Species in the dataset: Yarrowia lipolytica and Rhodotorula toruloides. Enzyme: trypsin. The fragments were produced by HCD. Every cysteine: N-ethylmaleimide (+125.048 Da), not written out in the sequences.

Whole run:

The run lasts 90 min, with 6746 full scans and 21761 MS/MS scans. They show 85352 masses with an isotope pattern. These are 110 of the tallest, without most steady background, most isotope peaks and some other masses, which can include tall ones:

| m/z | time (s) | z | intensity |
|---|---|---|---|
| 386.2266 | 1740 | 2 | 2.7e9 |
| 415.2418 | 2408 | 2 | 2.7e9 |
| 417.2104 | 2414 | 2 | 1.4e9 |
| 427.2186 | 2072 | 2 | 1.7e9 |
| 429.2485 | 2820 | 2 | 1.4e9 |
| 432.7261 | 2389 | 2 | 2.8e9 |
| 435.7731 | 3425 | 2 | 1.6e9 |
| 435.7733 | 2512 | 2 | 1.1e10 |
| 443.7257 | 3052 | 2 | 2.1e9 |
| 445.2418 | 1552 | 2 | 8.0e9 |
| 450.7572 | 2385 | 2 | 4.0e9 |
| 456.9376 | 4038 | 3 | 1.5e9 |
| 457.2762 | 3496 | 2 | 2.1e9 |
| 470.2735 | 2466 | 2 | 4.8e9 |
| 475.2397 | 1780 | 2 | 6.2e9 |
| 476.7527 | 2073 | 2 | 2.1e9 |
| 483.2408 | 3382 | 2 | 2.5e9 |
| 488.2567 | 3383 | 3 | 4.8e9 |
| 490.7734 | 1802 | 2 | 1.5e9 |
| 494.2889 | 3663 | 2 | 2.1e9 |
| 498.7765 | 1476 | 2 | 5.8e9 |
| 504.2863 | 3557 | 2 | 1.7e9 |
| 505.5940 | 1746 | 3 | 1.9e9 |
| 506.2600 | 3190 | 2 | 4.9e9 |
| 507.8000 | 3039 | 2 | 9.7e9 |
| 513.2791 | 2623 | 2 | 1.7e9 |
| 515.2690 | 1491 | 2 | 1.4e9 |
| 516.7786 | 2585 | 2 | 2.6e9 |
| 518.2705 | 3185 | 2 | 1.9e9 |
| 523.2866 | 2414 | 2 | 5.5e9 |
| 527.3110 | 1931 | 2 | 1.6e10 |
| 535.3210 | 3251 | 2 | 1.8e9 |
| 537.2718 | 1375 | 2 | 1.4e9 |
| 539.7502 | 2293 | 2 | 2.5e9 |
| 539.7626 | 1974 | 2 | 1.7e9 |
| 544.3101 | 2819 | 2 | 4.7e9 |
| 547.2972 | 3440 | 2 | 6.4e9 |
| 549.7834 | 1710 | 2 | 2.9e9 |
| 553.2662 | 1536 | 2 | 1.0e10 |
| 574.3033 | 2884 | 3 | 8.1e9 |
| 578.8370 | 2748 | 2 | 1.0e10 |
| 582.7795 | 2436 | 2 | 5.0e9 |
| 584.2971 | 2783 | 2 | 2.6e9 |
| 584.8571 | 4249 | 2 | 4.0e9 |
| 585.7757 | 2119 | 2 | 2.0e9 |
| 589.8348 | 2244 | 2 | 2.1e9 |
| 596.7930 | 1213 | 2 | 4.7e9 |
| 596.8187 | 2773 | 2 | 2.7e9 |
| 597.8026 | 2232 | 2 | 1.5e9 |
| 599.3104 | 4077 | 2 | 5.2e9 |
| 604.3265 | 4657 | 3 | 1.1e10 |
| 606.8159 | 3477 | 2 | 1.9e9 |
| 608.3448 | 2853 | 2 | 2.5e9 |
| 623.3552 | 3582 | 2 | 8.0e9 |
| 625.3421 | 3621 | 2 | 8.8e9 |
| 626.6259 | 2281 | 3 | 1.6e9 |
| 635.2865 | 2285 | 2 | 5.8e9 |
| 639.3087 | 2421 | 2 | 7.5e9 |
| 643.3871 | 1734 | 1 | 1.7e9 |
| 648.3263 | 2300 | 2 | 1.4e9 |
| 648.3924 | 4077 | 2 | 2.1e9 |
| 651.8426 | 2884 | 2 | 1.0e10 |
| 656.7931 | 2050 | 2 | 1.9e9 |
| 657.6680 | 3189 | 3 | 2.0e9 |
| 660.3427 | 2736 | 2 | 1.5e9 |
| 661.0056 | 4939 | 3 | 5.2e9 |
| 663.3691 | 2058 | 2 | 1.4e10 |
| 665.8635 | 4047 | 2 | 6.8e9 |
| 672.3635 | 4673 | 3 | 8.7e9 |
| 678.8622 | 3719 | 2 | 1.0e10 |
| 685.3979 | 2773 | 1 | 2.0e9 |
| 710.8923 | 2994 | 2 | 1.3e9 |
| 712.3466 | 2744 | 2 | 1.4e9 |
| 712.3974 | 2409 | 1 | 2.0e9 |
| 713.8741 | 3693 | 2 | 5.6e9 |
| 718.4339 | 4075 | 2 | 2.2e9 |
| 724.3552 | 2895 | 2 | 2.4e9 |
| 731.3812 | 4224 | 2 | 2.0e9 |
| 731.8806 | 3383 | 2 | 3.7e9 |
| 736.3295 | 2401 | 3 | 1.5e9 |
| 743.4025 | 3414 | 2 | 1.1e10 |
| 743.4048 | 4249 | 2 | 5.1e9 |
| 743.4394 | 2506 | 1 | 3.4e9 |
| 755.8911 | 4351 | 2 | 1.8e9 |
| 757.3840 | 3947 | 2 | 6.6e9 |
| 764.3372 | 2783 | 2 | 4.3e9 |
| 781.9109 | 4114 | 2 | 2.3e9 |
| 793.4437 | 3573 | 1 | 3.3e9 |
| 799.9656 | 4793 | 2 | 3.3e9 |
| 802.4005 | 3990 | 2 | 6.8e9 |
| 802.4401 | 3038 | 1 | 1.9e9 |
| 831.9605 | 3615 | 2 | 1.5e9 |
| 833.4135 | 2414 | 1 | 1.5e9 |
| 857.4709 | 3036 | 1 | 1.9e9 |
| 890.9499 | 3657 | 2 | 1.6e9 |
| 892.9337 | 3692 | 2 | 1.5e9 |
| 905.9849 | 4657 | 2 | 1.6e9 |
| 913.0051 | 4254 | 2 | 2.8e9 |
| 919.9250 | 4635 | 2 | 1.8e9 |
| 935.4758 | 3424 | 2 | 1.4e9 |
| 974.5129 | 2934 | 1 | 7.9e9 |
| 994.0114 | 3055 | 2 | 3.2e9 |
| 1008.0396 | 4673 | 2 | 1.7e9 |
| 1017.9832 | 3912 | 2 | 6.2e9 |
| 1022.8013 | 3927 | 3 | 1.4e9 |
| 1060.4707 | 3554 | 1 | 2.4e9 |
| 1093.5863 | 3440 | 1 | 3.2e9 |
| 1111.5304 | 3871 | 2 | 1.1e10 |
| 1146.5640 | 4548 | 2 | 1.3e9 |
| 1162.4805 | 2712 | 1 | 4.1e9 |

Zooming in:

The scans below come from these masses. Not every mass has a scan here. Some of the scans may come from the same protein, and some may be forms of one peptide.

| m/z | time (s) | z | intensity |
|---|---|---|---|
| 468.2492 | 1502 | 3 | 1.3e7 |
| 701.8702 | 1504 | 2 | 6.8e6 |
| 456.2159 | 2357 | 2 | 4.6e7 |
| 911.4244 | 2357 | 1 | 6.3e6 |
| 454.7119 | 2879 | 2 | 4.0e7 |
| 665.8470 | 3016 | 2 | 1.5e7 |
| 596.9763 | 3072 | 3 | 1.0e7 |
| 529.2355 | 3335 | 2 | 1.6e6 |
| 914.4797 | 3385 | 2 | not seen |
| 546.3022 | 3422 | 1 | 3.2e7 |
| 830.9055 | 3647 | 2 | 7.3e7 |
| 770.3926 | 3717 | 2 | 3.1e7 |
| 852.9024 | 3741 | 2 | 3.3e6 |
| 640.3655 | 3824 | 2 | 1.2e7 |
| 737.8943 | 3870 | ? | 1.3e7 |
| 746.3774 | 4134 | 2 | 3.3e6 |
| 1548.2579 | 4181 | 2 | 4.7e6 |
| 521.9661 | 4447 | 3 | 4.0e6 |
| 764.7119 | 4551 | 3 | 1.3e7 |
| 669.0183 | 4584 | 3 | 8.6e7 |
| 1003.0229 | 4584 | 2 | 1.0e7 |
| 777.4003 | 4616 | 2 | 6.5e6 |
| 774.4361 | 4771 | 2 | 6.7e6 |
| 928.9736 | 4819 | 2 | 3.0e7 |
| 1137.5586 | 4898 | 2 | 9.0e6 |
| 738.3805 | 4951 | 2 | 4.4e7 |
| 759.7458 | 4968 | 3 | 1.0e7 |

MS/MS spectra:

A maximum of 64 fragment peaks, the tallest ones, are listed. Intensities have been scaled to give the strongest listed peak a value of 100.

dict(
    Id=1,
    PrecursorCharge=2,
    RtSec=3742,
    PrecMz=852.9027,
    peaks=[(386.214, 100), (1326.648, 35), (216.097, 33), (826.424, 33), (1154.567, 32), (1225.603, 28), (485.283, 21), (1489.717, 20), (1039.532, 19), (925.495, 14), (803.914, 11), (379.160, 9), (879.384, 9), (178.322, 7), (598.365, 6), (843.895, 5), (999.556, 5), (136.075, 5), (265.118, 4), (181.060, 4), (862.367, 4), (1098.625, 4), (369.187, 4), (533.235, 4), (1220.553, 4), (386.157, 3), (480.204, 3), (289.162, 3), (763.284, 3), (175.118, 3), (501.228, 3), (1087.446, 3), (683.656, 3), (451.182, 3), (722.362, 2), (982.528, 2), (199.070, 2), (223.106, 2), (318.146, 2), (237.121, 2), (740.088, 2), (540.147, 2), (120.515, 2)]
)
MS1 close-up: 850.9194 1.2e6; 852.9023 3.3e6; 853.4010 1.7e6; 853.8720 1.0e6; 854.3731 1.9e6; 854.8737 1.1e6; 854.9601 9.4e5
Labelled peaks: y1+ 175.118, y3+ 289.162, y4+ 386.214, y5+ 485.283, y6+ 598.365, y7+ 826.424, y8+ 925.495, y9+ 1039.532, y10+ 1154.567, y11+ 1225.603, y12+ 1326.648, y13+ 1489.717, b2+ 216.097, b3+ 379.160, b4+ 480.204, b8+ 879.384, y4-NH3+ 369.187, b2-NH3+ 199.070, b5-H2O+ 533.235, b7-NH3+ 763.284, b8-NH3+ 862.367, prec-H2O++ 843.895, int(YT-CO) 237.121, int(YT) 265.118, int(YTAD) 451.182, imm. Y 136.075
ID: SQYTADNVCIVPGGR
Conf.: confident
Protein: Aminotransferase, classes I and II (Rt10032_c09g3869, A0A511KHK3)

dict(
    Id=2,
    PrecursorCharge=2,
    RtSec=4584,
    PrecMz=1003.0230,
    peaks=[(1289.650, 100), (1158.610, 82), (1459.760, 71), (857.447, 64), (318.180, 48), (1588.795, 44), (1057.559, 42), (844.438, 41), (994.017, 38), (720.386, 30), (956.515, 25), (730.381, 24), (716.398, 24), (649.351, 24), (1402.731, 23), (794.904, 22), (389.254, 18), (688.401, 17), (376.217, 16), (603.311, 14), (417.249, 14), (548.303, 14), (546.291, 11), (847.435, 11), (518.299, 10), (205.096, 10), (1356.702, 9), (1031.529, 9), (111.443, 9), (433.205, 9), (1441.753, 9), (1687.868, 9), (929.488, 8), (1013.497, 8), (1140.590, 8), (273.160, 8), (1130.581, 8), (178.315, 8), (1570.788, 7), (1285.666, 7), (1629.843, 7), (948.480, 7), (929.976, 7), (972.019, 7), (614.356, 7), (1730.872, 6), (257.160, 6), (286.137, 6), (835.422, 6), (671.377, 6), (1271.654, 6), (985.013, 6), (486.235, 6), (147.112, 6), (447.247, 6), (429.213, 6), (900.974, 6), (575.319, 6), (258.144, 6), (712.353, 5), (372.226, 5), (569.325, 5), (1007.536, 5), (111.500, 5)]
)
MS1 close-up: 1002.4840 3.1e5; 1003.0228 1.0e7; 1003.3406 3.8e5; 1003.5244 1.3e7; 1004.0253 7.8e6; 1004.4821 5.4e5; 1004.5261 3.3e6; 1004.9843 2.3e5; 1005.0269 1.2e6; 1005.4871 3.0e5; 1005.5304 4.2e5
Labelled peaks: y1+ 147.112, y3+ 376.217, y5+ 548.303, y6+ 649.351, y7+ 720.386, y8+ 857.447, y9+ 956.515, y10+ 1057.559, y11+ 1158.610, y12+ 1289.650, y13+ 1402.731, y14+ 1459.760, y14++ 730.381, y15+ 1588.795, y15++ 794.904, y16+ 1687.868, y16++ 844.438, y17++ 900.974, y18++ 929.488, b2+ 205.096, b3+ 318.180, b4+ 417.249, b5+ 546.291, b6+ 603.311, b7+ 716.398, b8+ 847.435, b9+ 948.480, b12+ 1285.666, b13+ 1356.702, b16+ 1629.843, b17+ 1730.872, b18++ 929.976, y2-H2O+ 257.160, y2-NH3+ 258.144, y11-H2O+ 1140.590, y12-H2O+ 1271.654, y14-H2O+ 1441.753, y15-H2O+ 1570.788, y16-H2O++ 835.422, b10-H2O+ 1031.529, b11-H2O+ 1130.581, a4+ 389.254, a5+ 518.299, a6+ 575.319, a7+ 688.401, prec-H2O++ 994.017, int(VEG) 286.137
ID: FGIVEGLMTTVHATTATQK
Conf.: confident
Protein: Glyceraldehyde-3-phosphate dehydrogenase (FGENESH: predicted gene_13.158, A0A0K3CP51)

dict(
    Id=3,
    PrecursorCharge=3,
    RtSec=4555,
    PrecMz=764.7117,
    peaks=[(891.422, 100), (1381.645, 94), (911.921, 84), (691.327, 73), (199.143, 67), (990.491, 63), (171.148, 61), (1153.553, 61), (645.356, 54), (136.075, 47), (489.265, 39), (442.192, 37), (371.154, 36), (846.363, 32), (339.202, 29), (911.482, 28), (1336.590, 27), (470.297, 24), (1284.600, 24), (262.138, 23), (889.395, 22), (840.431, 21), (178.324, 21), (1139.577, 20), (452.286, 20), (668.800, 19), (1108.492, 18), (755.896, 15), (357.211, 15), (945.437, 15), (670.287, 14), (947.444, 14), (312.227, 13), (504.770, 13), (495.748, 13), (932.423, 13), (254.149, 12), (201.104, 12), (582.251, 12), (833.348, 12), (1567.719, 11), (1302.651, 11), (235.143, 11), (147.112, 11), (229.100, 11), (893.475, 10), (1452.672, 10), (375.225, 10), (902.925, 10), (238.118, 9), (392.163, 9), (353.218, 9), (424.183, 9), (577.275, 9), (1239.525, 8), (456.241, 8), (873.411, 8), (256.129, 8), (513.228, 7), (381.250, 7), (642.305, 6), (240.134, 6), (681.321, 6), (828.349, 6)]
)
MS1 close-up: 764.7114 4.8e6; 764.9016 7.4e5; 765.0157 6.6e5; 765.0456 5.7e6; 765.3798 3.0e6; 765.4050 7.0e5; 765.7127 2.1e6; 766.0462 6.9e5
Labelled peaks: y1+ 147.112, y2+ 262.138, y3+ 375.225, y4+ 489.265, y6+ 645.356, y7+ 873.411, b2+ 199.143, b3+ 312.227, b5+ 470.297, b10+ 911.482, y3-H2O+ 357.211, y11-H2O++ 681.321, b4-H2O+ 381.250, b5-H2O+ 452.286, b10-H2O+ 893.475, a2+ 171.148, int(SAP-H2O) 238.118, int(SAP) 256.129, int(PSAD) 371.154, int(PSADA) 442.192, imm. Y 136.075
ID: VVISAPSADAPM[+15.9949]YVCGVNLDK via the M+2 peak
Conf.: confident
Protein: Glyceraldehyde-3-phosphate dehydrogenase (FGENESH: predicted gene_13.158, A0A0K3CP51)

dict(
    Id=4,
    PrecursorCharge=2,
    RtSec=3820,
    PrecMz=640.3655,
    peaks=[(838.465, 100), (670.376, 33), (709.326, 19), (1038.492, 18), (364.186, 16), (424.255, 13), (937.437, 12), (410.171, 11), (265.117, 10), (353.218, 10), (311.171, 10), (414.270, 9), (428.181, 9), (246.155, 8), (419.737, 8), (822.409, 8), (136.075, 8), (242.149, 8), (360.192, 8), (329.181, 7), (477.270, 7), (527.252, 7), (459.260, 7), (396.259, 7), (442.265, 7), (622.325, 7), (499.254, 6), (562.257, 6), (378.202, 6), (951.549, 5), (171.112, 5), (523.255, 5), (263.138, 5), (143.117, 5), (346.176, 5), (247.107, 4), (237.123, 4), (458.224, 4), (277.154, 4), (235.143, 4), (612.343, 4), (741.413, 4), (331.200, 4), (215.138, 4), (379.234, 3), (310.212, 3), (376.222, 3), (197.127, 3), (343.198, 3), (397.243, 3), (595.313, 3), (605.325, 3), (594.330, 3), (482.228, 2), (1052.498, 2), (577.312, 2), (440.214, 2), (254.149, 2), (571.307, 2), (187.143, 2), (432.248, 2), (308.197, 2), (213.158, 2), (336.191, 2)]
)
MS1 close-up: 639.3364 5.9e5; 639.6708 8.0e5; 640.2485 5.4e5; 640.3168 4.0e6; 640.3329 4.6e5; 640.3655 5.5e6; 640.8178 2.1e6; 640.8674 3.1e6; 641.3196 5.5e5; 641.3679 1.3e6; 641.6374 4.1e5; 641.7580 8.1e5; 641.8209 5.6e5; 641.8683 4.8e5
Labelled peaks: y6+ 670.376, y7+ 741.413, y8+ 838.465, y8++ 419.737, y9+ 951.549, b2+ 171.112, b3+ 242.149, b4+ 329.181, b5+ 442.265, b4-H2O+ 311.171, b5-H2O+ 424.255, a2+ 143.117, a5+ 414.270, int(LPAP) 379.234, int(PAPPEL) 605.325
ID: GLASLPAPPELSK
Conf.: confident
Protein: BY PROTMAP: gi|472584913|gb|EMS22488.1| fungal specific transcription factor [Rhodosporidium toruloides NP11] gi|647400951|emb|CDR46826.1| RHTO0S13e02300g1_1 [Rhodosporidium toruloides] (FGENESH: predicted gene_16.152, A0A0K3CRX2)

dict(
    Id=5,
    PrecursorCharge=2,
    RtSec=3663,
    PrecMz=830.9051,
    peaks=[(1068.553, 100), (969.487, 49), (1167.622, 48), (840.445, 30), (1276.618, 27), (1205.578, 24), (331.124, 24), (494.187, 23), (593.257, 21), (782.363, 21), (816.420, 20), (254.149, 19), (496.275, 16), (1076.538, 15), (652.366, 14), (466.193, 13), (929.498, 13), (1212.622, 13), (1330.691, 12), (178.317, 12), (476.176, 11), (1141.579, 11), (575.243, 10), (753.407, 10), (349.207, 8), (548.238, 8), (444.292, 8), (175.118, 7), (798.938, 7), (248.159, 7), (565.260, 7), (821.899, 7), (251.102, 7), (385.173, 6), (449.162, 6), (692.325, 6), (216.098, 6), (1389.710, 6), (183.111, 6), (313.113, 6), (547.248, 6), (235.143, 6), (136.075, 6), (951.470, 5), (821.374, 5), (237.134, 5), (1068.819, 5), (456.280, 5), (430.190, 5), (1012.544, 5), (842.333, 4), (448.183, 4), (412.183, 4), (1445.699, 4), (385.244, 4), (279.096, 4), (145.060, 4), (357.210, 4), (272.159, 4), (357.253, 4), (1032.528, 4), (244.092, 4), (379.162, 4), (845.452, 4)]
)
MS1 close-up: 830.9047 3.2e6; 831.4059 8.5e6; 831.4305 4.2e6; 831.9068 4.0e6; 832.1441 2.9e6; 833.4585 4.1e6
Labelled peaks: y2+ 248.159, y3+ 349.207, y4+ 496.275, y6+ 652.366, y7+ 753.407, y8+ 840.445, y9+ 969.487, y10+ 1068.553, y11+ 1167.622, y12+ 1330.691, y13+ 1445.699, b2+ 145.060, b3+ 216.098, b4+ 331.124, b5+ 494.187, b6+ 593.257, b7+ 692.325, b8+ 821.374, y9-H2O+ 951.470, b4-H2O+ 313.113, b5-H2O+ 476.176, b6-H2O+ 575.243, a5+ 466.193, a6+ 565.260, prec-H2O++ 821.899, int(GAD) 244.092, int(DY-CO) 251.102, int(DY) 279.096, imm. Y 136.075
ID: SGADYVVESTGVFTTK
Conf.: confident
Protein: Glyceraldehyde-3-phosphate dehydrogenase (FGENESH: predicted gene_13.158, A0A0K3CP51)

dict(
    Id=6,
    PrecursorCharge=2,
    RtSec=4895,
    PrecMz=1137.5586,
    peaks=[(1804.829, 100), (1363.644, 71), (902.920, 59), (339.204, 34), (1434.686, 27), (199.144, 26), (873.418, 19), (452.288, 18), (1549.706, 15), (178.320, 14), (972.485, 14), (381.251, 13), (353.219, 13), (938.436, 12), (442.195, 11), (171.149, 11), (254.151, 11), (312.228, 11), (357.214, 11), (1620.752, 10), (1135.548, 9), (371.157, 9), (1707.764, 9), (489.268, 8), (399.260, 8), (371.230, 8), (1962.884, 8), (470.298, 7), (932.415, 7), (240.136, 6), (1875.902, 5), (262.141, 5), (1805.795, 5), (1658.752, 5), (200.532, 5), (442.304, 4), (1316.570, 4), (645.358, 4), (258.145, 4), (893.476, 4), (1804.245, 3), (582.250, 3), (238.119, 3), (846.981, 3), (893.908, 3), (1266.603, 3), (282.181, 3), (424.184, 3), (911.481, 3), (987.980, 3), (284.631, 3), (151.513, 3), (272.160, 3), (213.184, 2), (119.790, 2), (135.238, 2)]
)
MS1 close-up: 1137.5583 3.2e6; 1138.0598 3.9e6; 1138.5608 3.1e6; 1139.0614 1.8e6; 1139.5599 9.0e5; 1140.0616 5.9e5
Labelled peaks: y2+ 262.141, y4+ 489.268, y6+ 645.358, y7+ 873.418, y8+ 972.485, y9+ 1135.548, y10+ 1266.603, y11+ 1363.644, y12+ 1434.686, y13+ 1549.706, y14+ 1620.752, y15+ 1707.764, y16+ 1804.829, y16++ 902.920, y17++ 938.436, y18+ 1962.884, b2+ 199.144, b3+ 312.228, b4+ 399.260, b5+ 470.298, b10+ 911.481, y3-H2O+ 357.214, y16-H2O++ 893.908, b4-H2O+ 381.251, b5-H2O+ 452.288, b10-H2O+ 893.476, a2+ 171.149, a5+ 442.304, int(ISA-H2O) 254.151, int(ISA) 272.160, int(PSAD) 371.157, int(VISA) 371.230, int(PSADA) 442.195
ID: VVISAPSADAPMYVCGVNLDK
Conf.: confident
Protein: Glyceraldehyde-3-phosphate dehydrogenase (FGENESH: predicted gene_13.158, A0A0K3CP51)

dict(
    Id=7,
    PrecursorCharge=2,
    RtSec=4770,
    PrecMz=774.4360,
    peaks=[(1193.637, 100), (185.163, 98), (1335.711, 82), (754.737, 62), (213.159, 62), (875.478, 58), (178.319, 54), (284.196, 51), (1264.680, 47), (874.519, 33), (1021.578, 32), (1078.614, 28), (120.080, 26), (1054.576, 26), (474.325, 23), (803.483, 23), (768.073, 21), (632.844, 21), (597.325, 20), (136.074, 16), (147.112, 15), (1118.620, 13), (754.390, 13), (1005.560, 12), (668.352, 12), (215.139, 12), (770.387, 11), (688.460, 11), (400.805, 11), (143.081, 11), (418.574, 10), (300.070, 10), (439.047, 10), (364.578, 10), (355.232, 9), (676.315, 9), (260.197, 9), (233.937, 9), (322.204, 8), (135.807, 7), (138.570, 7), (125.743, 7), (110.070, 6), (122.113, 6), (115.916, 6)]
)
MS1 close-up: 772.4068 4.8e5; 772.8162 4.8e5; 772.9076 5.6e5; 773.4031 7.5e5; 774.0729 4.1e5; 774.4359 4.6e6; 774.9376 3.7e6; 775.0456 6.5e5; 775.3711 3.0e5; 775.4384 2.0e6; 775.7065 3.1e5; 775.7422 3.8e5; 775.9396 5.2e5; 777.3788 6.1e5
Labelled peaks: y1+ 147.112, y2+ 260.197, y4+ 474.325, y6+ 688.460, y7+ 803.483, y8+ 874.519, y9+ 1021.578, y10+ 1078.614, y11+ 1193.637, y11++ 597.325, y12+ 1264.680, y12++ 632.844, y13+ 1335.711, y13++ 668.352, b2+ 213.159, b3+ 284.196, b4+ 355.232, a2+ 185.163, int(AA) 143.081, int(TI) 215.139, imm. F 120.080
ID: IVAAN[+0.9840]GFADTITLIK
Conf.: confident
Protein: type I protein arginine methyltransferase (Rt10032_c03g1724, A0A511KBF0)

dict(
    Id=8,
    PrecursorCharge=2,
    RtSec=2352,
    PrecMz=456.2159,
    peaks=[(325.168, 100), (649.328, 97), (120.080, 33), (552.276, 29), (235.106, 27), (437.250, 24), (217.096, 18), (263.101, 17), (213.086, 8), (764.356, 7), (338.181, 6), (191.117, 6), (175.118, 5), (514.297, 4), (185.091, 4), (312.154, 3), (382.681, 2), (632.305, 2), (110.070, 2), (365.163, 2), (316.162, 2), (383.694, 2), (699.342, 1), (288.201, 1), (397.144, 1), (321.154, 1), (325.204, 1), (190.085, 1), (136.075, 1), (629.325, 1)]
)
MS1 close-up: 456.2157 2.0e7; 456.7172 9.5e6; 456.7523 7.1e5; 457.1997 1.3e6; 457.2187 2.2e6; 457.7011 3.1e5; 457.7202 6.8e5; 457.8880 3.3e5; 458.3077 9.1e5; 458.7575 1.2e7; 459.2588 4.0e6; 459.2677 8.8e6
Labelled peaks: y1+ 175.118, y2+ 338.181, y3+ 437.250, y4+ 552.276, y5+ 649.328, y5++ 325.168, y6+ 764.356, y6++ 382.681, b2+ 263.101, y2-NH3+ 321.154, y5-NH3+ 632.305, y5-H2O++ 316.162, a2+ 235.106, int(DP-CO) 185.091, int(DP) 213.086, int(PDV) 312.154, imm. F 120.080, imm. Y 136.075
ID: FDPDVYR
Conf.: confident
Protein: Proline iminopeptidase (AAT19DRAFT_8952, A0A2T0AIR6)

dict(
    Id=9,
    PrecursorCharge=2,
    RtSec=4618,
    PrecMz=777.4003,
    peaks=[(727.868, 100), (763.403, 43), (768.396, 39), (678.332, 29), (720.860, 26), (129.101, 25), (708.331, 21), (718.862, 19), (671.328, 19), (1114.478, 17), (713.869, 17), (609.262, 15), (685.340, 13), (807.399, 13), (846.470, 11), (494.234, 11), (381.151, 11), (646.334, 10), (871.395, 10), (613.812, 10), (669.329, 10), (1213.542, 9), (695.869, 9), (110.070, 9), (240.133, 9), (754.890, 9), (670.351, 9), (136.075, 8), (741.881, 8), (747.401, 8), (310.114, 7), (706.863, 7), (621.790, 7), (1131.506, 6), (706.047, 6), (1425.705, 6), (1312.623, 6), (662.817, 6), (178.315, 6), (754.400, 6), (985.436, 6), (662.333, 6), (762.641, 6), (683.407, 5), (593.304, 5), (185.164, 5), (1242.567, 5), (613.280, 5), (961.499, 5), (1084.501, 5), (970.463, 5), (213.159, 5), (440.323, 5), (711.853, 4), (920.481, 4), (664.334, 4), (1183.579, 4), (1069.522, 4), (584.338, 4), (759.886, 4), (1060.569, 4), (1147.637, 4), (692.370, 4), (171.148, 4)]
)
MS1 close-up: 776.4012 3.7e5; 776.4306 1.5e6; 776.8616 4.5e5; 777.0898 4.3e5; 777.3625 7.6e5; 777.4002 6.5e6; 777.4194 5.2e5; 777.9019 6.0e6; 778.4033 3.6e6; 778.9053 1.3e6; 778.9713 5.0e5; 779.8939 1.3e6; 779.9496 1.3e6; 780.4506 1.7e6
Labelled peaks: -
ID: none found

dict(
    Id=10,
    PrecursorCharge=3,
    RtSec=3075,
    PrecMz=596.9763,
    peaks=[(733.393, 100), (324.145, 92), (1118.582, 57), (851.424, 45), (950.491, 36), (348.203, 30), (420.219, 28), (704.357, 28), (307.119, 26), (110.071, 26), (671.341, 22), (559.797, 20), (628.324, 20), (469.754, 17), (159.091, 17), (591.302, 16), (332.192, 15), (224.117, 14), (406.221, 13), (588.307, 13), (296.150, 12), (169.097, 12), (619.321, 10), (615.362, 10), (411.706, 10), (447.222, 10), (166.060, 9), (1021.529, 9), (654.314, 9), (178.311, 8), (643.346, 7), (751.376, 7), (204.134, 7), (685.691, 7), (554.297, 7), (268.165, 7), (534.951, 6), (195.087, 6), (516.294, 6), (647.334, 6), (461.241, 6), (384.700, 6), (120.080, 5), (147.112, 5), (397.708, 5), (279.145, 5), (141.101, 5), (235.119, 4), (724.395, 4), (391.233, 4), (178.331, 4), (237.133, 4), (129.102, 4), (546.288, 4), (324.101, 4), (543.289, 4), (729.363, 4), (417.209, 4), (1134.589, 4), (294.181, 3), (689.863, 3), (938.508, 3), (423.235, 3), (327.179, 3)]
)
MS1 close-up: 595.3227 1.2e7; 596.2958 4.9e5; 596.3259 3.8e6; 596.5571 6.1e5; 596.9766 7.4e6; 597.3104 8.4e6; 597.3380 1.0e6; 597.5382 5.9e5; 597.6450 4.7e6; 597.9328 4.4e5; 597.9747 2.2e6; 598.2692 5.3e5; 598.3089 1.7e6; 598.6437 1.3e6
Labelled peaks: y1+ 147.112, y2+ 204.134, y4+ 332.192, y5+ 447.222, y6+ 546.288, y7+ 647.334, y8+ 704.357, y9+ 851.424, y10+ 950.491, y11+ 1021.529, y12+ 1118.582, y12++ 559.797, y13++ 628.324, y15++ 733.393, y16+++ 534.951, b2+ 324.145, b5+ 671.341, b6++ 384.700, b7++ 420.219, b8++ 469.754, b9++ 543.289, b13++ 729.363, y1-H2O+ 129.102, y9-H2O++ 417.209, y13-H2O++ 619.321, a2+ 296.150, a5+ 643.346, prec-NH3+++ 591.302, int(PA-CO) 141.101, int(PA) 169.097, int(HP) 235.119, int(PAV) 268.165, int(HPL) 348.203, int(PLHPA) 516.294, int(PLHPAV) 615.362, imm. H 110.071, imm. F 120.080, imm. W 159.091
ID: WHPLHPAVFGTVDGAGK
Conf.: confident
Protein: BY PROTMAP: gi|342319386|gb|EGU11335.1| Cytoplasmic dynein intermediate chain [Rhodotorula glutinis ATCC 204091] (FGENESH: predicted gene_1.337, A0A0K3CBG0)

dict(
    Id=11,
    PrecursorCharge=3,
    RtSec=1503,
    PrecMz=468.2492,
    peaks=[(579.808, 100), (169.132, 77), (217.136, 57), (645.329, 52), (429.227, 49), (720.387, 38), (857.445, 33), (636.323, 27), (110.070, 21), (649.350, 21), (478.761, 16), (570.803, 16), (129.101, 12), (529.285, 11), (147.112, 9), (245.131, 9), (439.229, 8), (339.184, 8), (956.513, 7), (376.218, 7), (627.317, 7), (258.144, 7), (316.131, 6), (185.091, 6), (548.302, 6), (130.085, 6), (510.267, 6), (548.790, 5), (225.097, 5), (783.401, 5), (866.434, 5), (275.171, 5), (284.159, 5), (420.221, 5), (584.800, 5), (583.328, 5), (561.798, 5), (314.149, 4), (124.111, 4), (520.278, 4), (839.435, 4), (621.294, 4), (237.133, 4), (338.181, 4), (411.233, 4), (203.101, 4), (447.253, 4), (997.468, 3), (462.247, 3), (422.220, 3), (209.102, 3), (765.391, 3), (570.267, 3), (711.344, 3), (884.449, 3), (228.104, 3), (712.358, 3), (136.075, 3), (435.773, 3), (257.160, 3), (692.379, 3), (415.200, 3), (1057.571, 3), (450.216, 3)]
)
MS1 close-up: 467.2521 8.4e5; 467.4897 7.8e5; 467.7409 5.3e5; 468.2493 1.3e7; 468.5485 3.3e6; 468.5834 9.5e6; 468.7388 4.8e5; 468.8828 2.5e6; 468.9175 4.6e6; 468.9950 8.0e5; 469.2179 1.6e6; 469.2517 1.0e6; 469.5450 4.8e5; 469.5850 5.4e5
Relative to scan 2, the neutral mass is about 602.31 Da lighter. The peaks in common include scan 2's y1+, y3+, y5+, y6+, y7+, y8+ and y9+. Moved by the same mass, divided by the ion's charge: that scan's b8+ to 245.131 (b2+ here), y14++ to 429.227 (y8++ here).
Labelled peaks: y1+ 147.112, y2+ 275.171, y3+ 376.218, y4+ 447.253, y5+ 548.302, y6+ 649.350, y7+ 720.387, y8+ 857.445, y8++ 429.227, y9+ 956.513, y9++ 478.761, y10++ 529.285, y11++ 579.808, y12++ 645.329, b2+ 245.131, y1-H2O+ 129.101, y1-NH3+ 130.085, y2-H2O+ 257.160, y2-NH3+ 258.144, y8-H2O+ 839.435, y8-H2O++ 420.221, y10-H2O++ 520.278, y11-H2O++ 570.803, y12-H2O++ 636.323, a2+ 217.136, prec-H2O+++ 462.247, int(TT-H2O) 185.091, int(TT) 203.101, int(HA) 209.102, int(VH) 237.133, int(TVH) 338.181, int(TTVH) 439.229, imm. H 110.070
ID: LMTTVHATTATQK
Conf.: confident
Protein: Glyceraldehyde-3-phosphate dehydrogenase (FGENESH: predicted gene_13.158, A0A0K3CP51)

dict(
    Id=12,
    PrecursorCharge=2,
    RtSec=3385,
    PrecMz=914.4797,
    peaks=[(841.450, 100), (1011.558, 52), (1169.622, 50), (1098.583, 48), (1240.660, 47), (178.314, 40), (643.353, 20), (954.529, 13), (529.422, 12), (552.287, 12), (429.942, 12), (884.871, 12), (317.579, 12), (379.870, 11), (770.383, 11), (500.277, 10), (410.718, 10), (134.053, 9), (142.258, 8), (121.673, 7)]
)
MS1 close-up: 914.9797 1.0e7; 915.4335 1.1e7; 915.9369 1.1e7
Labelled peaks: y7+ 643.353, y9+ 841.450, y10+ 954.529, y11+ 1011.558, y12+ 1098.583, y13+ 1169.622, y14+ 1240.660
ID: ASASASLAASGLPTPVGGASR
Conf.: fairly confident
Protein: BY PROTMAP: gi|342319386|gb|EGU11335.1| Cytoplasmic dynein intermediate chain [Rhodotorula glutinis ATCC 204091] (FGENESH: predicted gene_1.337, A0A0K3CBG0)

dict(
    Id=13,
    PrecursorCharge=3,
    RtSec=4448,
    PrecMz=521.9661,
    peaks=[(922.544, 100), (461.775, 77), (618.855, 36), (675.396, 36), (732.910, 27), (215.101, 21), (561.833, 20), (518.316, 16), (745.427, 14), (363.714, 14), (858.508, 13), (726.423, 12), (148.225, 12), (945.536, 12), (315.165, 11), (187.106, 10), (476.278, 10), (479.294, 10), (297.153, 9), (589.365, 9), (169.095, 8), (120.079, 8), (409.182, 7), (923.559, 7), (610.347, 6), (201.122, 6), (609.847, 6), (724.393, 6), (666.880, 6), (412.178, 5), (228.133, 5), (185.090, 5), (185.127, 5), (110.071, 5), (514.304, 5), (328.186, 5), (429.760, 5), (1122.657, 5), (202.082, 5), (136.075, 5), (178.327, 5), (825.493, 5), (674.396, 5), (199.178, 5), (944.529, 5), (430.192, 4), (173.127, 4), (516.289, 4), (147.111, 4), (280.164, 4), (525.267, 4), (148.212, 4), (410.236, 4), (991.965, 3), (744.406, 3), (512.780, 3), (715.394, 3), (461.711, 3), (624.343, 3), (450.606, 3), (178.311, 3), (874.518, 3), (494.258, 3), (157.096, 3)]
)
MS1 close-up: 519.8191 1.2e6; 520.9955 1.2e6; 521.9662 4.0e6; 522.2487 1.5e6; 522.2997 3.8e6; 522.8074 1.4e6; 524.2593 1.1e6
Labelled peaks: y4+ 476.278, y5+ 589.365, y6+ 726.423, y6++ 363.714, y7+ 825.493, y8+ 922.544, y8++ 461.775, y9++ 518.316, y10+ 1122.657, y10++ 561.833, y11++ 618.855, y12++ 675.396, y13++ 732.910, b2+ 215.101, b3+ 328.186, y11-H2O++ 609.847, y11-NH3++ 610.347, y12-NH3++ 666.880, y13-NH3++ 724.393, a2+ 187.106, prec-NH3+++ 516.289, int(SI-CO) 173.127, int(SI) 201.122, int(NS) 202.082, int(LN) 228.133, int(LNS-H2O) 297.153, int(LNS) 315.165, int(DLNS) 430.192, imm. H 110.071
ID: VDLNSIPVHILTSR
Conf.: confident
Protein: BY PROTMAP: gi|472584660|gb|EMS22246.1| BUD22 family protein [Rhodosporidium toruloides NP11] gi|647399234|emb|CDR43799.1| RHTO0S08e05886g1_1 [Rhodosporidium toruloides] (FGENESH: predicted gene_5.497, A0A0K3CIN3)

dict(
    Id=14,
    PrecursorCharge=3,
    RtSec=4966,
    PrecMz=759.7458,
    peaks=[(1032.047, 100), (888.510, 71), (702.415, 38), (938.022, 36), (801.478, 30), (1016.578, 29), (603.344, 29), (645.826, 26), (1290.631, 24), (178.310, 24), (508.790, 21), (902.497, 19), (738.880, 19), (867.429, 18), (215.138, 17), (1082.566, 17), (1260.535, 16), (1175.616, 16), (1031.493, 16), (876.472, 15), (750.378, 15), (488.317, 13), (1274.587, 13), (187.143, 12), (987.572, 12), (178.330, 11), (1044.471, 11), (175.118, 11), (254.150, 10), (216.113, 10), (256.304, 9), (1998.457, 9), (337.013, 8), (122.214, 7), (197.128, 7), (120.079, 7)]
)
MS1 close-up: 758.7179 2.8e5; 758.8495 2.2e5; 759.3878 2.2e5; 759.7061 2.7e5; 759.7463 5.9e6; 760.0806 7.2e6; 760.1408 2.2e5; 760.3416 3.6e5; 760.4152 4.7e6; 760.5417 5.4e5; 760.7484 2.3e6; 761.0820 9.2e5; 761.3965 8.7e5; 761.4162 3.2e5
Labelled peaks: y1+ 175.118, y4+ 488.317, y5+ 603.344, y6+ 702.415, y7+ 801.478, y8+ 888.510, y9+ 987.572, y16++ 902.497, y17++ 938.022, y19++ 1032.047, y20++ 1082.566, b2+ 215.138, b8+ 876.472, b11+ 1175.616, b12++ 645.826, b14++ 738.880, b2-H2O+ 197.128, b3-H2O+ 254.150, a2+ 187.143, imm. F 120.079
ID: LTGMAFRVPTTDVSVVDLTVR
Conf.: confident
Protein: Glyceraldehyde-3-phosphate dehydrogenase (FGENESH: predicted gene_13.158, A0A0K3CP51)

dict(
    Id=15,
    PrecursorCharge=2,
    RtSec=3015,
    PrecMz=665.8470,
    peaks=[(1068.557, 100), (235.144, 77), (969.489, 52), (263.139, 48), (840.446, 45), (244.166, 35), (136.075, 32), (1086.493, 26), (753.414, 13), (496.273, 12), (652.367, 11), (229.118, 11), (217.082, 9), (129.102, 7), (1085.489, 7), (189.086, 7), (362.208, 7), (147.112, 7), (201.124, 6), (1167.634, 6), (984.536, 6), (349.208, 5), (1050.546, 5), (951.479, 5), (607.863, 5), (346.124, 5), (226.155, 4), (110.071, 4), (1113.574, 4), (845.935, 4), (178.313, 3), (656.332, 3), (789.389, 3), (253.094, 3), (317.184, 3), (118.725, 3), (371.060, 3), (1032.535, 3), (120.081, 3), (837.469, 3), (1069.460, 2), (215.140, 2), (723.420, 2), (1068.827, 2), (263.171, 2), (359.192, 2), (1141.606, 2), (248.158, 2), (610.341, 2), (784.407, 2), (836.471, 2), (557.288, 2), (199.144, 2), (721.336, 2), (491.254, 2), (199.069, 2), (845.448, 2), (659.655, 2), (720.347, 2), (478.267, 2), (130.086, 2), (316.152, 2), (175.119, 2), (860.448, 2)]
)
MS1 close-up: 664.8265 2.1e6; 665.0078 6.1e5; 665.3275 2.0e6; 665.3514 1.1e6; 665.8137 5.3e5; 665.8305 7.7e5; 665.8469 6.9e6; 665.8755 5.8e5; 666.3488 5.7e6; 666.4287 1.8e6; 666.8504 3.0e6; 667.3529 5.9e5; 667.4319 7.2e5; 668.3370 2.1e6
Against scan 5, this peptide measures about 330.12 Da lighter. The peaks in common include scan 5's y3+, y4+, y6+, y7+, y8+, y9+, y10+ and y11+. Shifted by that mass: that scan's b6+ to 263.139 (b2+ here), b7+ to 362.208 (b3+ here), b8+ to 491.254 (b4+ here).
Labelled peaks: y1+ 147.112, y2+ 248.158, y3+ 349.208, y4+ 496.273, y6+ 652.367, y7+ 753.414, y8+ 840.446, y9+ 969.489, y10+ 1068.557, y11+ 1167.634, b2+ 263.139, b3+ 362.208, b4+ 491.254, y1-H2O+ 129.102, y1-NH3+ 130.086, y4-H2O+ 478.267, y9-H2O+ 951.479, y10-H2O+ 1050.546, a2+ 235.144, int(ST) 189.086, int(ES-H2O) 199.069, int(VV) 199.144, int(VE-CO) 201.124, int(ES) 217.082, int(VE) 229.118, int(VES) 316.152, imm. F 120.081, imm. Y 136.075
ID: YVVESTGVFTTK
Conf.: confident
Protein: Glyceraldehyde-3-phosphate dehydrogenase (FGENESH: predicted gene_13.158, A0A0K3CP51)

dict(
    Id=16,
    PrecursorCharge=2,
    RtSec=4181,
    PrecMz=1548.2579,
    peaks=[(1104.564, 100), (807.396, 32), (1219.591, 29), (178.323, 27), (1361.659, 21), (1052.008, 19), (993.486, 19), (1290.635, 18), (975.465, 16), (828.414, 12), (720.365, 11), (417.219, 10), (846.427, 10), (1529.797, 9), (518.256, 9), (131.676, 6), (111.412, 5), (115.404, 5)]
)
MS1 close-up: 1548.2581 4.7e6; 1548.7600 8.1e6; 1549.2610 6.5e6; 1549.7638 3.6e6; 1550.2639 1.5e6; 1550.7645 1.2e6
Labelled peaks: y5+ 417.219, y8+ 720.365, y9+ 807.396, y12+ 1104.564, y13+ 1219.591, y14+ 1290.635, y15+ 1361.659, y23++ 1052.008, b8+ 846.427, b9+ 993.486, b8-H2O+ 828.414, b9-H2O+ 975.465
ID: SIQTSTDLFPSASVQTAAADPSISTTTGGAGR
Conf.: fairly confident
Protein: BY PROTMAP: gi|342319386|gb|EGU11335.1| Cytoplasmic dynein intermediate chain [Rhodotorula glutinis ATCC 204091] (FGENESH: predicted gene_1.337, A0A0K3CBG0)

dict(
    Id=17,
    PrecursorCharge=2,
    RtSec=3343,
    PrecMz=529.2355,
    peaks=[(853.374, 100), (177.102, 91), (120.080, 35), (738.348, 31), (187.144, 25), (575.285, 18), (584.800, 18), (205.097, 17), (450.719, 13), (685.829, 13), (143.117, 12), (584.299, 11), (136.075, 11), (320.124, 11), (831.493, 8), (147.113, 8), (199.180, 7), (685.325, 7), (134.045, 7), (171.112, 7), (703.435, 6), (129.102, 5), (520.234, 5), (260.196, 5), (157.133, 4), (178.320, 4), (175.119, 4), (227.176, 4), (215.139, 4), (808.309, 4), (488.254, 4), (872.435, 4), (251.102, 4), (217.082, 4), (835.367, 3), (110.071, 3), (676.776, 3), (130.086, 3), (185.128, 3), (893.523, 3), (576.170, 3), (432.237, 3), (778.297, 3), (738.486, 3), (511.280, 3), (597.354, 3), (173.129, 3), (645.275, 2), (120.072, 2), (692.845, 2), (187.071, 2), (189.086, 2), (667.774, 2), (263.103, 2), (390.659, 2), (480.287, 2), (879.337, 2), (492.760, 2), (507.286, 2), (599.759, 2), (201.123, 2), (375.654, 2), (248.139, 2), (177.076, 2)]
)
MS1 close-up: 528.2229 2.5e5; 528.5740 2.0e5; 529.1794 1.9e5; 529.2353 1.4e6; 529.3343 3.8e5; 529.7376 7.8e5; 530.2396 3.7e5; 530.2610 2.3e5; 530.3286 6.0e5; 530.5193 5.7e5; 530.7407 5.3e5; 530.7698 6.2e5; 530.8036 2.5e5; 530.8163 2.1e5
Labelled peaks: y1+ 147.113, y2+ 260.196, y3+ 488.254, y4+ 575.285, y5+ 738.348, y6+ 853.374, b2+ 205.097, b3+ 320.124, y1-H2O+ 129.102, y1-NH3+ 130.086, y6-H2O+ 835.367, a2+ 177.102, prec-H2O++ 520.234, int(YS) 251.102, int(FD) 263.103, imm. F 120.080, imm. Y 136.075
ID: GFDYSCIK
Conf.: confident
Protein: type I protein arginine methyltransferase (Rt10032_c03g1724, A0A511KBF0)

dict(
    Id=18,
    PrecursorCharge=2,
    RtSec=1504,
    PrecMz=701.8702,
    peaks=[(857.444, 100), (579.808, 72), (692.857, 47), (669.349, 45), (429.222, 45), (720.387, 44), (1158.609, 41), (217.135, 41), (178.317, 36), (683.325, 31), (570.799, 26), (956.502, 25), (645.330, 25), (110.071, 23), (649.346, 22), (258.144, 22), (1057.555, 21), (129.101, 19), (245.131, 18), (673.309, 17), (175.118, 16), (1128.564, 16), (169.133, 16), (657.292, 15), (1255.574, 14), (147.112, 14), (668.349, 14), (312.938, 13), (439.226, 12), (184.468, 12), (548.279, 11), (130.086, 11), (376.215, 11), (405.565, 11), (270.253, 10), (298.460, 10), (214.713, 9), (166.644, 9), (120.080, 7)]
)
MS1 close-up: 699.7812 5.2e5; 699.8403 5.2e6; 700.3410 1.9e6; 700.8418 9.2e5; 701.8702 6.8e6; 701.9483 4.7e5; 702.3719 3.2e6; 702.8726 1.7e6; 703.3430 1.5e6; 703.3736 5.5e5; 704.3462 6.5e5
The same neutral mass as scan 11, in a different charge state and at about the same time. Shared peaks include that scan's y1+, y3+, y6+, y7+, y8+, y8++, y11++ and y12++.
Labelled peaks: y1+ 147.112, y3+ 376.215, y6+ 649.346, y7+ 720.387, y8+ 857.444, y8++ 429.222, y10+ 1057.555, y11+ 1158.609, y11++ 579.808, y12++ 645.330, b2+ 245.131, b11+ 1128.564, y1-H2O+ 129.101, y1-NH3+ 130.086, y2-NH3+ 258.144, y11-H2O++ 570.799, a2+ 217.135, prec-H2O++ 692.857, int(TTVH) 439.226, imm. H 110.071
ID: LMTTVHATTATQK
Conf.: confident
Protein: Glyceraldehyde-3-phosphate dehydrogenase (FGENESH: predicted gene_13.158, A0A0K3CP51)

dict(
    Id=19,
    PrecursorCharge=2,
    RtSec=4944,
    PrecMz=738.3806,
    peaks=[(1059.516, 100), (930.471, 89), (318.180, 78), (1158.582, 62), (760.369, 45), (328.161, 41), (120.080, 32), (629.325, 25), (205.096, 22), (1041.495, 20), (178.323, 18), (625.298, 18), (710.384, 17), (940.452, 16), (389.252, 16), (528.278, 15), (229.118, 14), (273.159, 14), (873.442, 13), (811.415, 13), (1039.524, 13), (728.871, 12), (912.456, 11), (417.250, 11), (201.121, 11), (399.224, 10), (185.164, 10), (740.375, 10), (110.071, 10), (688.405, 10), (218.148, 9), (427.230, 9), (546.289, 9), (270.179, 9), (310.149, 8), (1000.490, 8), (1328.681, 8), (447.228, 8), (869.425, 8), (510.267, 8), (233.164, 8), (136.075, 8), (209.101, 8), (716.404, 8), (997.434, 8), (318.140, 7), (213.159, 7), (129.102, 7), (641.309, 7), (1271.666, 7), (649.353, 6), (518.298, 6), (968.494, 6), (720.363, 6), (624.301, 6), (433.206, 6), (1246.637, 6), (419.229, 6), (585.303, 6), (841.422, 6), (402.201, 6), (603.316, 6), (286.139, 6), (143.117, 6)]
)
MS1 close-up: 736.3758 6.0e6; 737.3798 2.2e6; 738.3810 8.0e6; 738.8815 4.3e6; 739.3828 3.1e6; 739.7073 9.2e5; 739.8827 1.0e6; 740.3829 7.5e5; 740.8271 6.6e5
Compared with scan 2, the neutral mass is about 529.28 Da lighter. Shared peaks include that scan's b2+, b3+, b4+, b5+, b6+ and b7+. Moved by the same mass: that scan's y8+ to 328.161 (y3+ here), y9+ to 427.230 (y4+ here), y10+ to 528.278 (y5+ here), y11+ to 629.325 (y6+ here), y12+ to 760.369 (y7+ here).
Labelled peaks: y3+ 328.161, y4+ 427.230, y5+ 528.278, y6+ 629.325, y7+ 760.369, y8+ 873.442, y9+ 930.471, y10+ 1059.516, y11+ 1158.582, y12+ 1271.666, y13+ 1328.681, b2+ 205.096, b3+ 318.180, b4+ 417.250, b5+ 546.289, b6+ 603.316, b7+ 716.404, y3-H2O+ 310.149, y5-H2O+ 510.267, y9-H2O+ 912.456, y10-H2O+ 1041.495, b6-H2O+ 585.303, a4+ 389.252, a5+ 518.298, a7+ 688.405, int(IV-CO) 185.164, int(TV) 201.121, int(HA) 209.101, int(IV) 213.159, int(VE) 229.118, int(GIV) 270.179, int(VEG) 286.139, int(GIVE) 399.224, int(LMTT) 447.228, imm. H 110.071, imm. F 120.080
ID: FGIVEGLMTTVHAT
Conf.: confident
Protein: Glyceraldehyde-3-phosphate dehydrogenase (FGENESH: predicted gene_13.158, A0A0K3CP51)

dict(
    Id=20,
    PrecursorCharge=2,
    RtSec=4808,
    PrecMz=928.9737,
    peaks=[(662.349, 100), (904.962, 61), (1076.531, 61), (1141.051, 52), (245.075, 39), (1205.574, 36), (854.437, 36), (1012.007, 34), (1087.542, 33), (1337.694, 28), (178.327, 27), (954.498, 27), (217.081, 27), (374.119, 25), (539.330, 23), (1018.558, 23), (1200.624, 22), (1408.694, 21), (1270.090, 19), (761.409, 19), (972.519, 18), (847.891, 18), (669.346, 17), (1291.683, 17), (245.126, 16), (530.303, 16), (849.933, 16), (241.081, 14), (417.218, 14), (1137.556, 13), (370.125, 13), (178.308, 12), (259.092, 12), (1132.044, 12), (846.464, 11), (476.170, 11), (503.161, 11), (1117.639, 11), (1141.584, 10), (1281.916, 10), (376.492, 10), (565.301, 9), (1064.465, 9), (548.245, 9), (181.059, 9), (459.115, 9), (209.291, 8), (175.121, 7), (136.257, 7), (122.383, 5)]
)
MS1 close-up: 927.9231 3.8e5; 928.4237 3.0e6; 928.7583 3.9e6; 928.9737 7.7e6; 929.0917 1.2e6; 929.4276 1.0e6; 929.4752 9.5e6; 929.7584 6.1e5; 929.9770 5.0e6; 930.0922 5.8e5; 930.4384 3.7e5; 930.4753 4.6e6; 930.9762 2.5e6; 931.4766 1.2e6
Labelled peaks: y5+ 565.301, y6+ 662.349, y8+ 846.464, y10+ 1018.558, y11+ 1117.639, y13+ 1291.683, y16++ 849.933, b5-H2O+ 548.245
ID: SAPFYSSVTAAIPPFSSK
Conf.: fairly confident
Protein: BY PROTMAP: gi|472584660|gb|EMS22246.1| BUD22 family protein [Rhodosporidium toruloides NP11] gi|647399234|emb|CDR43799.1| RHTO0S08e05886g1_1 [Rhodosporidium toruloides] (FGENESH: predicted gene_5.497, A0A0K3CIN3)

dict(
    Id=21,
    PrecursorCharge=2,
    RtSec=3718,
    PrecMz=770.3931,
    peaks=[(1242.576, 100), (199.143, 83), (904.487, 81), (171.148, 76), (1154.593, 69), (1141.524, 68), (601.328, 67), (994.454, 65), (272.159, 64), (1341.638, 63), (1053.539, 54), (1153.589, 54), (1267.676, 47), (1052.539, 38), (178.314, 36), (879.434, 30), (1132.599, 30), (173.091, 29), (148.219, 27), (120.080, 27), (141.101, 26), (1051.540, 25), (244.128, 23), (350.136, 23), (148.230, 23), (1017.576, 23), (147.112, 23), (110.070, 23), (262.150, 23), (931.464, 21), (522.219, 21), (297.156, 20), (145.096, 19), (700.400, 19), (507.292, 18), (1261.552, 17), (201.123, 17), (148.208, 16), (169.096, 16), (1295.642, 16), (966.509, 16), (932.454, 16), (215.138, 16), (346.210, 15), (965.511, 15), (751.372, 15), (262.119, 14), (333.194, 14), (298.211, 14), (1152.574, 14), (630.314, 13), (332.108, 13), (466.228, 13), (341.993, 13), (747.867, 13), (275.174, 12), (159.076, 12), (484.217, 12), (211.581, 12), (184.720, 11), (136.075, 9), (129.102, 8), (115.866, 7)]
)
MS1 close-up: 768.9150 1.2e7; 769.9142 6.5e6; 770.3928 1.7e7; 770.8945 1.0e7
Labelled peaks: y2+ 262.150, y6+ 751.372, y7+ 879.434, y8+ 994.454, y9+ 1141.524, y10+ 1242.576, y11+ 1341.638, b2+ 199.143, b3+ 298.211, a2+ 171.148, imm. F 120.080
ID: VVVTFDQNEFVSR
Conf.: confident
Protein: RHTO0S05e04038g1_1 (RHTO0S_05e04038g, A0A061ASA4)
Likely co-fragmented peptide: TAAYDIGFVPSAAAGK [z=2] - y1+ 147.112, b2+ 173.091, b3+ 244.128, y4+ 346.210, b5+ 522.219, y7+ 601.328, y8+ 700.400, y10+ 904.487, y12+ 1132.599

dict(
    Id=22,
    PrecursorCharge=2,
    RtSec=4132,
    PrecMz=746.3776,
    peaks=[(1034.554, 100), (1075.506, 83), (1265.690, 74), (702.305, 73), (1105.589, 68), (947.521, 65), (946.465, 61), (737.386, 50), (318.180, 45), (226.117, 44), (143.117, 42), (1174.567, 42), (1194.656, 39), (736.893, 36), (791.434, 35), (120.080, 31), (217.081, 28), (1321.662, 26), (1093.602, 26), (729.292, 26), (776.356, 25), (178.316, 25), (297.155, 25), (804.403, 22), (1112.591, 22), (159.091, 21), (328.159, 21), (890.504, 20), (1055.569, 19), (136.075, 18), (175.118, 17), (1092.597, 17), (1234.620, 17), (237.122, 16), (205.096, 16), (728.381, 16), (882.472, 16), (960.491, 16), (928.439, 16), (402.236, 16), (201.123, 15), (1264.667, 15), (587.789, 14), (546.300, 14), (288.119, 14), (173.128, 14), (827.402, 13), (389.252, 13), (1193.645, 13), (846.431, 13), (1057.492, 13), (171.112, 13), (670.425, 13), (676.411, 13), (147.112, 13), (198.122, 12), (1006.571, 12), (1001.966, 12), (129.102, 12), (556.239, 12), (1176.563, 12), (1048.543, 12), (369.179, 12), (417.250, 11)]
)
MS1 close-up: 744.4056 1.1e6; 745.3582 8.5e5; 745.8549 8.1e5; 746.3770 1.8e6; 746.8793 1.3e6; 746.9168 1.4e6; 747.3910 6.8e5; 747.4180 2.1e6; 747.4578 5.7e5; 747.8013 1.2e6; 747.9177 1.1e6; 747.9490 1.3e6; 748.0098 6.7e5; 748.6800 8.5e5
Compared with scan 19, this peptide measures about 15.99 Da heavier. The peaks in common include scan 19's b2+, b3+, b4+ and y3+. Shifted by that mass: that scan's y7+ to 776.356, y9+ to 946.465, y10+ to 1075.506, y11+ to 1174.567.
Labelled peaks: y3+ 328.159, y7+ 776.356, y9+ 946.465, y10+ 1075.506, y11+ 1174.567, y11++ 587.789, b2+ 205.096, b3+ 318.180, b4+ 417.250, y9-H2O+ 928.439, y10-H2O+ 1057.492, a4+ 389.252, imm. F 120.080
ID: FGIVEGLM[+15.9949]TTVHAT
Conf.: fairly confident
Protein: Glyceraldehyde-3-phosphate dehydrogenase (FGENESH: predicted gene_13.158, A0A0K3CP51)

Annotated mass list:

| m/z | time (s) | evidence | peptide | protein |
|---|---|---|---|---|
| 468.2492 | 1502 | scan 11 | LMTTVHATTATQK | Glyceraldehyde-3-phosphate dehydrogenase (A0A0K3CP51) |
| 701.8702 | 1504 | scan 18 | LMTTVHATTATQK | Glyceraldehyde-3-phosphate dehydrogenase (A0A0K3CP51) |
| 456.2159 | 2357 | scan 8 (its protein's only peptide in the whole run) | FDPDVYR | Proline iminopeptidase (A0A2T0AIR6) (rests on one peptide) |
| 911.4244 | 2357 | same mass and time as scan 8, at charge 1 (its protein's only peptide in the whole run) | FDPDVYR | Proline iminopeptidase (A0A2T0AIR6) (rests on one peptide) |
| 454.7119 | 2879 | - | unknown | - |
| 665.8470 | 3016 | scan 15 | YVVESTGVFTTK | Glyceraldehyde-3-phosphate dehydrogenase (A0A0K3CP51) |
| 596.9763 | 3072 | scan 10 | WHPLHPAVFGTVDGAGK | BY PROTMAP: gi|342319386|gb|EGU11335.1| Cytoplasmic dynein intermediate chain [Rhodotorula glutinis ATCC 204091] (A0A0K3CBG0) |
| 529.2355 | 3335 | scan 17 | GFDYSCIK | type I protein arginine methyltransferase (A0A511KBF0) |
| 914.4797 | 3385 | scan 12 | ASASASLAASGLPTPVGGASR | BY PROTMAP: gi|342319386|gb|EGU11335.1| Cytoplasmic dynein intermediate chain [Rhodotorula glutinis ATCC 204091] (A0A0K3CBG0) |
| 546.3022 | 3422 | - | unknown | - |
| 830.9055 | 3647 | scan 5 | SGADYVVESTGVFTTK | Glyceraldehyde-3-phosphate dehydrogenase (A0A0K3CP51) |
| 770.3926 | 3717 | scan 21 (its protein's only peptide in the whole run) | VVVTFDQNEFVSR | RHTO0S05e04038g1_1 (A0A061ASA4) (rests on one peptide) |
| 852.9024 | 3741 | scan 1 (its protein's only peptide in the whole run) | SQYTADNVCIVPGGR | Aminotransferase, classes I and II (A0A511KHK3) (rests on one peptide) |
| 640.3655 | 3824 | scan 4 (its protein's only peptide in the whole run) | GLASLPAPPELSK | BY PROTMAP: gi|472584913|gb|EMS22488.1| fungal specific transcription factor [Rhodosporidium toruloides NP11] gi|647400951|emb|CDR46826.1| RHTO0S13e02300g1_1 [Rhodosporidium toruloides] (A0A0K3CRX2) (rests on one peptide) |
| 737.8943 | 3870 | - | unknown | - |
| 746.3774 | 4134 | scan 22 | FGIVEGLM[+15.9949]TTVHAT | Glyceraldehyde-3-phosphate dehydrogenase (A0A0K3CP51) |
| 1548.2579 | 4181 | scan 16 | SIQTSTDLFPSASVQTAAADPSISTTTGGAGR | BY PROTMAP: gi|342319386|gb|EGU11335.1| Cytoplasmic dynein intermediate chain [Rhodotorula glutinis ATCC 204091] (A0A0K3CBG0) |
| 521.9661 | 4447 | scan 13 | VDLNSIPVHILTSR | BY PROTMAP: gi|472584660|gb|EMS22246.1| BUD22 family protein [Rhodosporidium toruloides NP11] gi|647399234|emb|CDR43799.1| RHTO0S08e05886g1_1 [Rhodosporidium toruloides] (A0A0K3CIN3) |
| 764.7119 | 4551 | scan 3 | VVISAPSADAPM[+15.9949]YVCGVNLDK via the M+2 peak | Glyceraldehyde-3-phosphate dehydrogenase (A0A0K3CP51) |
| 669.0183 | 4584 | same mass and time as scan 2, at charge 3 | FGIVEGLMTTVHATTATQK | Glyceraldehyde-3-phosphate dehydrogenase (A0A0K3CP51) |
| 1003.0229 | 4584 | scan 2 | FGIVEGLMTTVHATTATQK | Glyceraldehyde-3-phosphate dehydrogenase (A0A0K3CP51) |
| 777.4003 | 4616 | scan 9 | unknown | - |
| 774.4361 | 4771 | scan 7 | IVAAN[+0.9840]GFADTITLIK | type I protein arginine methyltransferase (A0A511KBF0) |
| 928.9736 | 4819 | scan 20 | SAPFYSSVTAAIPPFSSK | BY PROTMAP: gi|472584660|gb|EMS22246.1| BUD22 family protein [Rhodosporidium toruloides NP11] gi|647399234|emb|CDR43799.1| RHTO0S08e05886g1_1 [Rhodosporidium toruloides] (A0A0K3CIN3) |
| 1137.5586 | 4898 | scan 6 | VVISAPSADAPMYVCGVNLDK | Glyceraldehyde-3-phosphate dehydrogenase (A0A0K3CP51) |
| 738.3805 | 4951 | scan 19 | FGIVEGLMTTVHAT | Glyceraldehyde-3-phosphate dehydrogenase (A0A0K3CP51) |
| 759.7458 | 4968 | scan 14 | LTGMAFRVPTTDVSVVDLTVR | Glyceraldehyde-3-phosphate dehydrogenase (A0A0K3CP51) |

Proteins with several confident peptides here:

- Scans 2, 3, 5, 6, 11, 14, 15, 18, 19 and 22: 7 peptides of Glyceraldehyde-3-phosphate dehydrogenase (FGENESH: predicted gene_13.158, A0A0K3CP51). These scans cover residues 45-60, 74-94, 123-141 and 183-203 of its 296 residues.
- Scans 7 and 17: 2 peptides of type I protein arginine methyltransferase (Rt10032_c03g1724, A0A511KBF0). These scans cover residues 103-117 and 195-202 of its 344 residues.
- Scans 10, 12 and 16: 3 peptides of BY PROTMAP: gi|342319386|gb|EGU11335.1| Cytoplasmic dynein intermediate chain [Rhodotorula glutinis ATCC 204091] (FGENESH: predicted gene_1.337, A0A0K3CBG0). These scans cover residues 47-67, 199-230 and 631-647 of its 744 residues.
- Scans 13 and 20: 2 peptides of BY PROTMAP: gi|472584660|gb|EMS22246.1| BUD22 family protein [Rhodosporidium toruloides NP11] gi|647399234|emb|CDR43799.1| RHTO0S08e05886g1_1 [Rhodosporidium toruloides] (FGENESH: predicted gene_5.497, A0A0K3CIN3). These scans cover residues 100-113 and 122-139 of its 596 residues.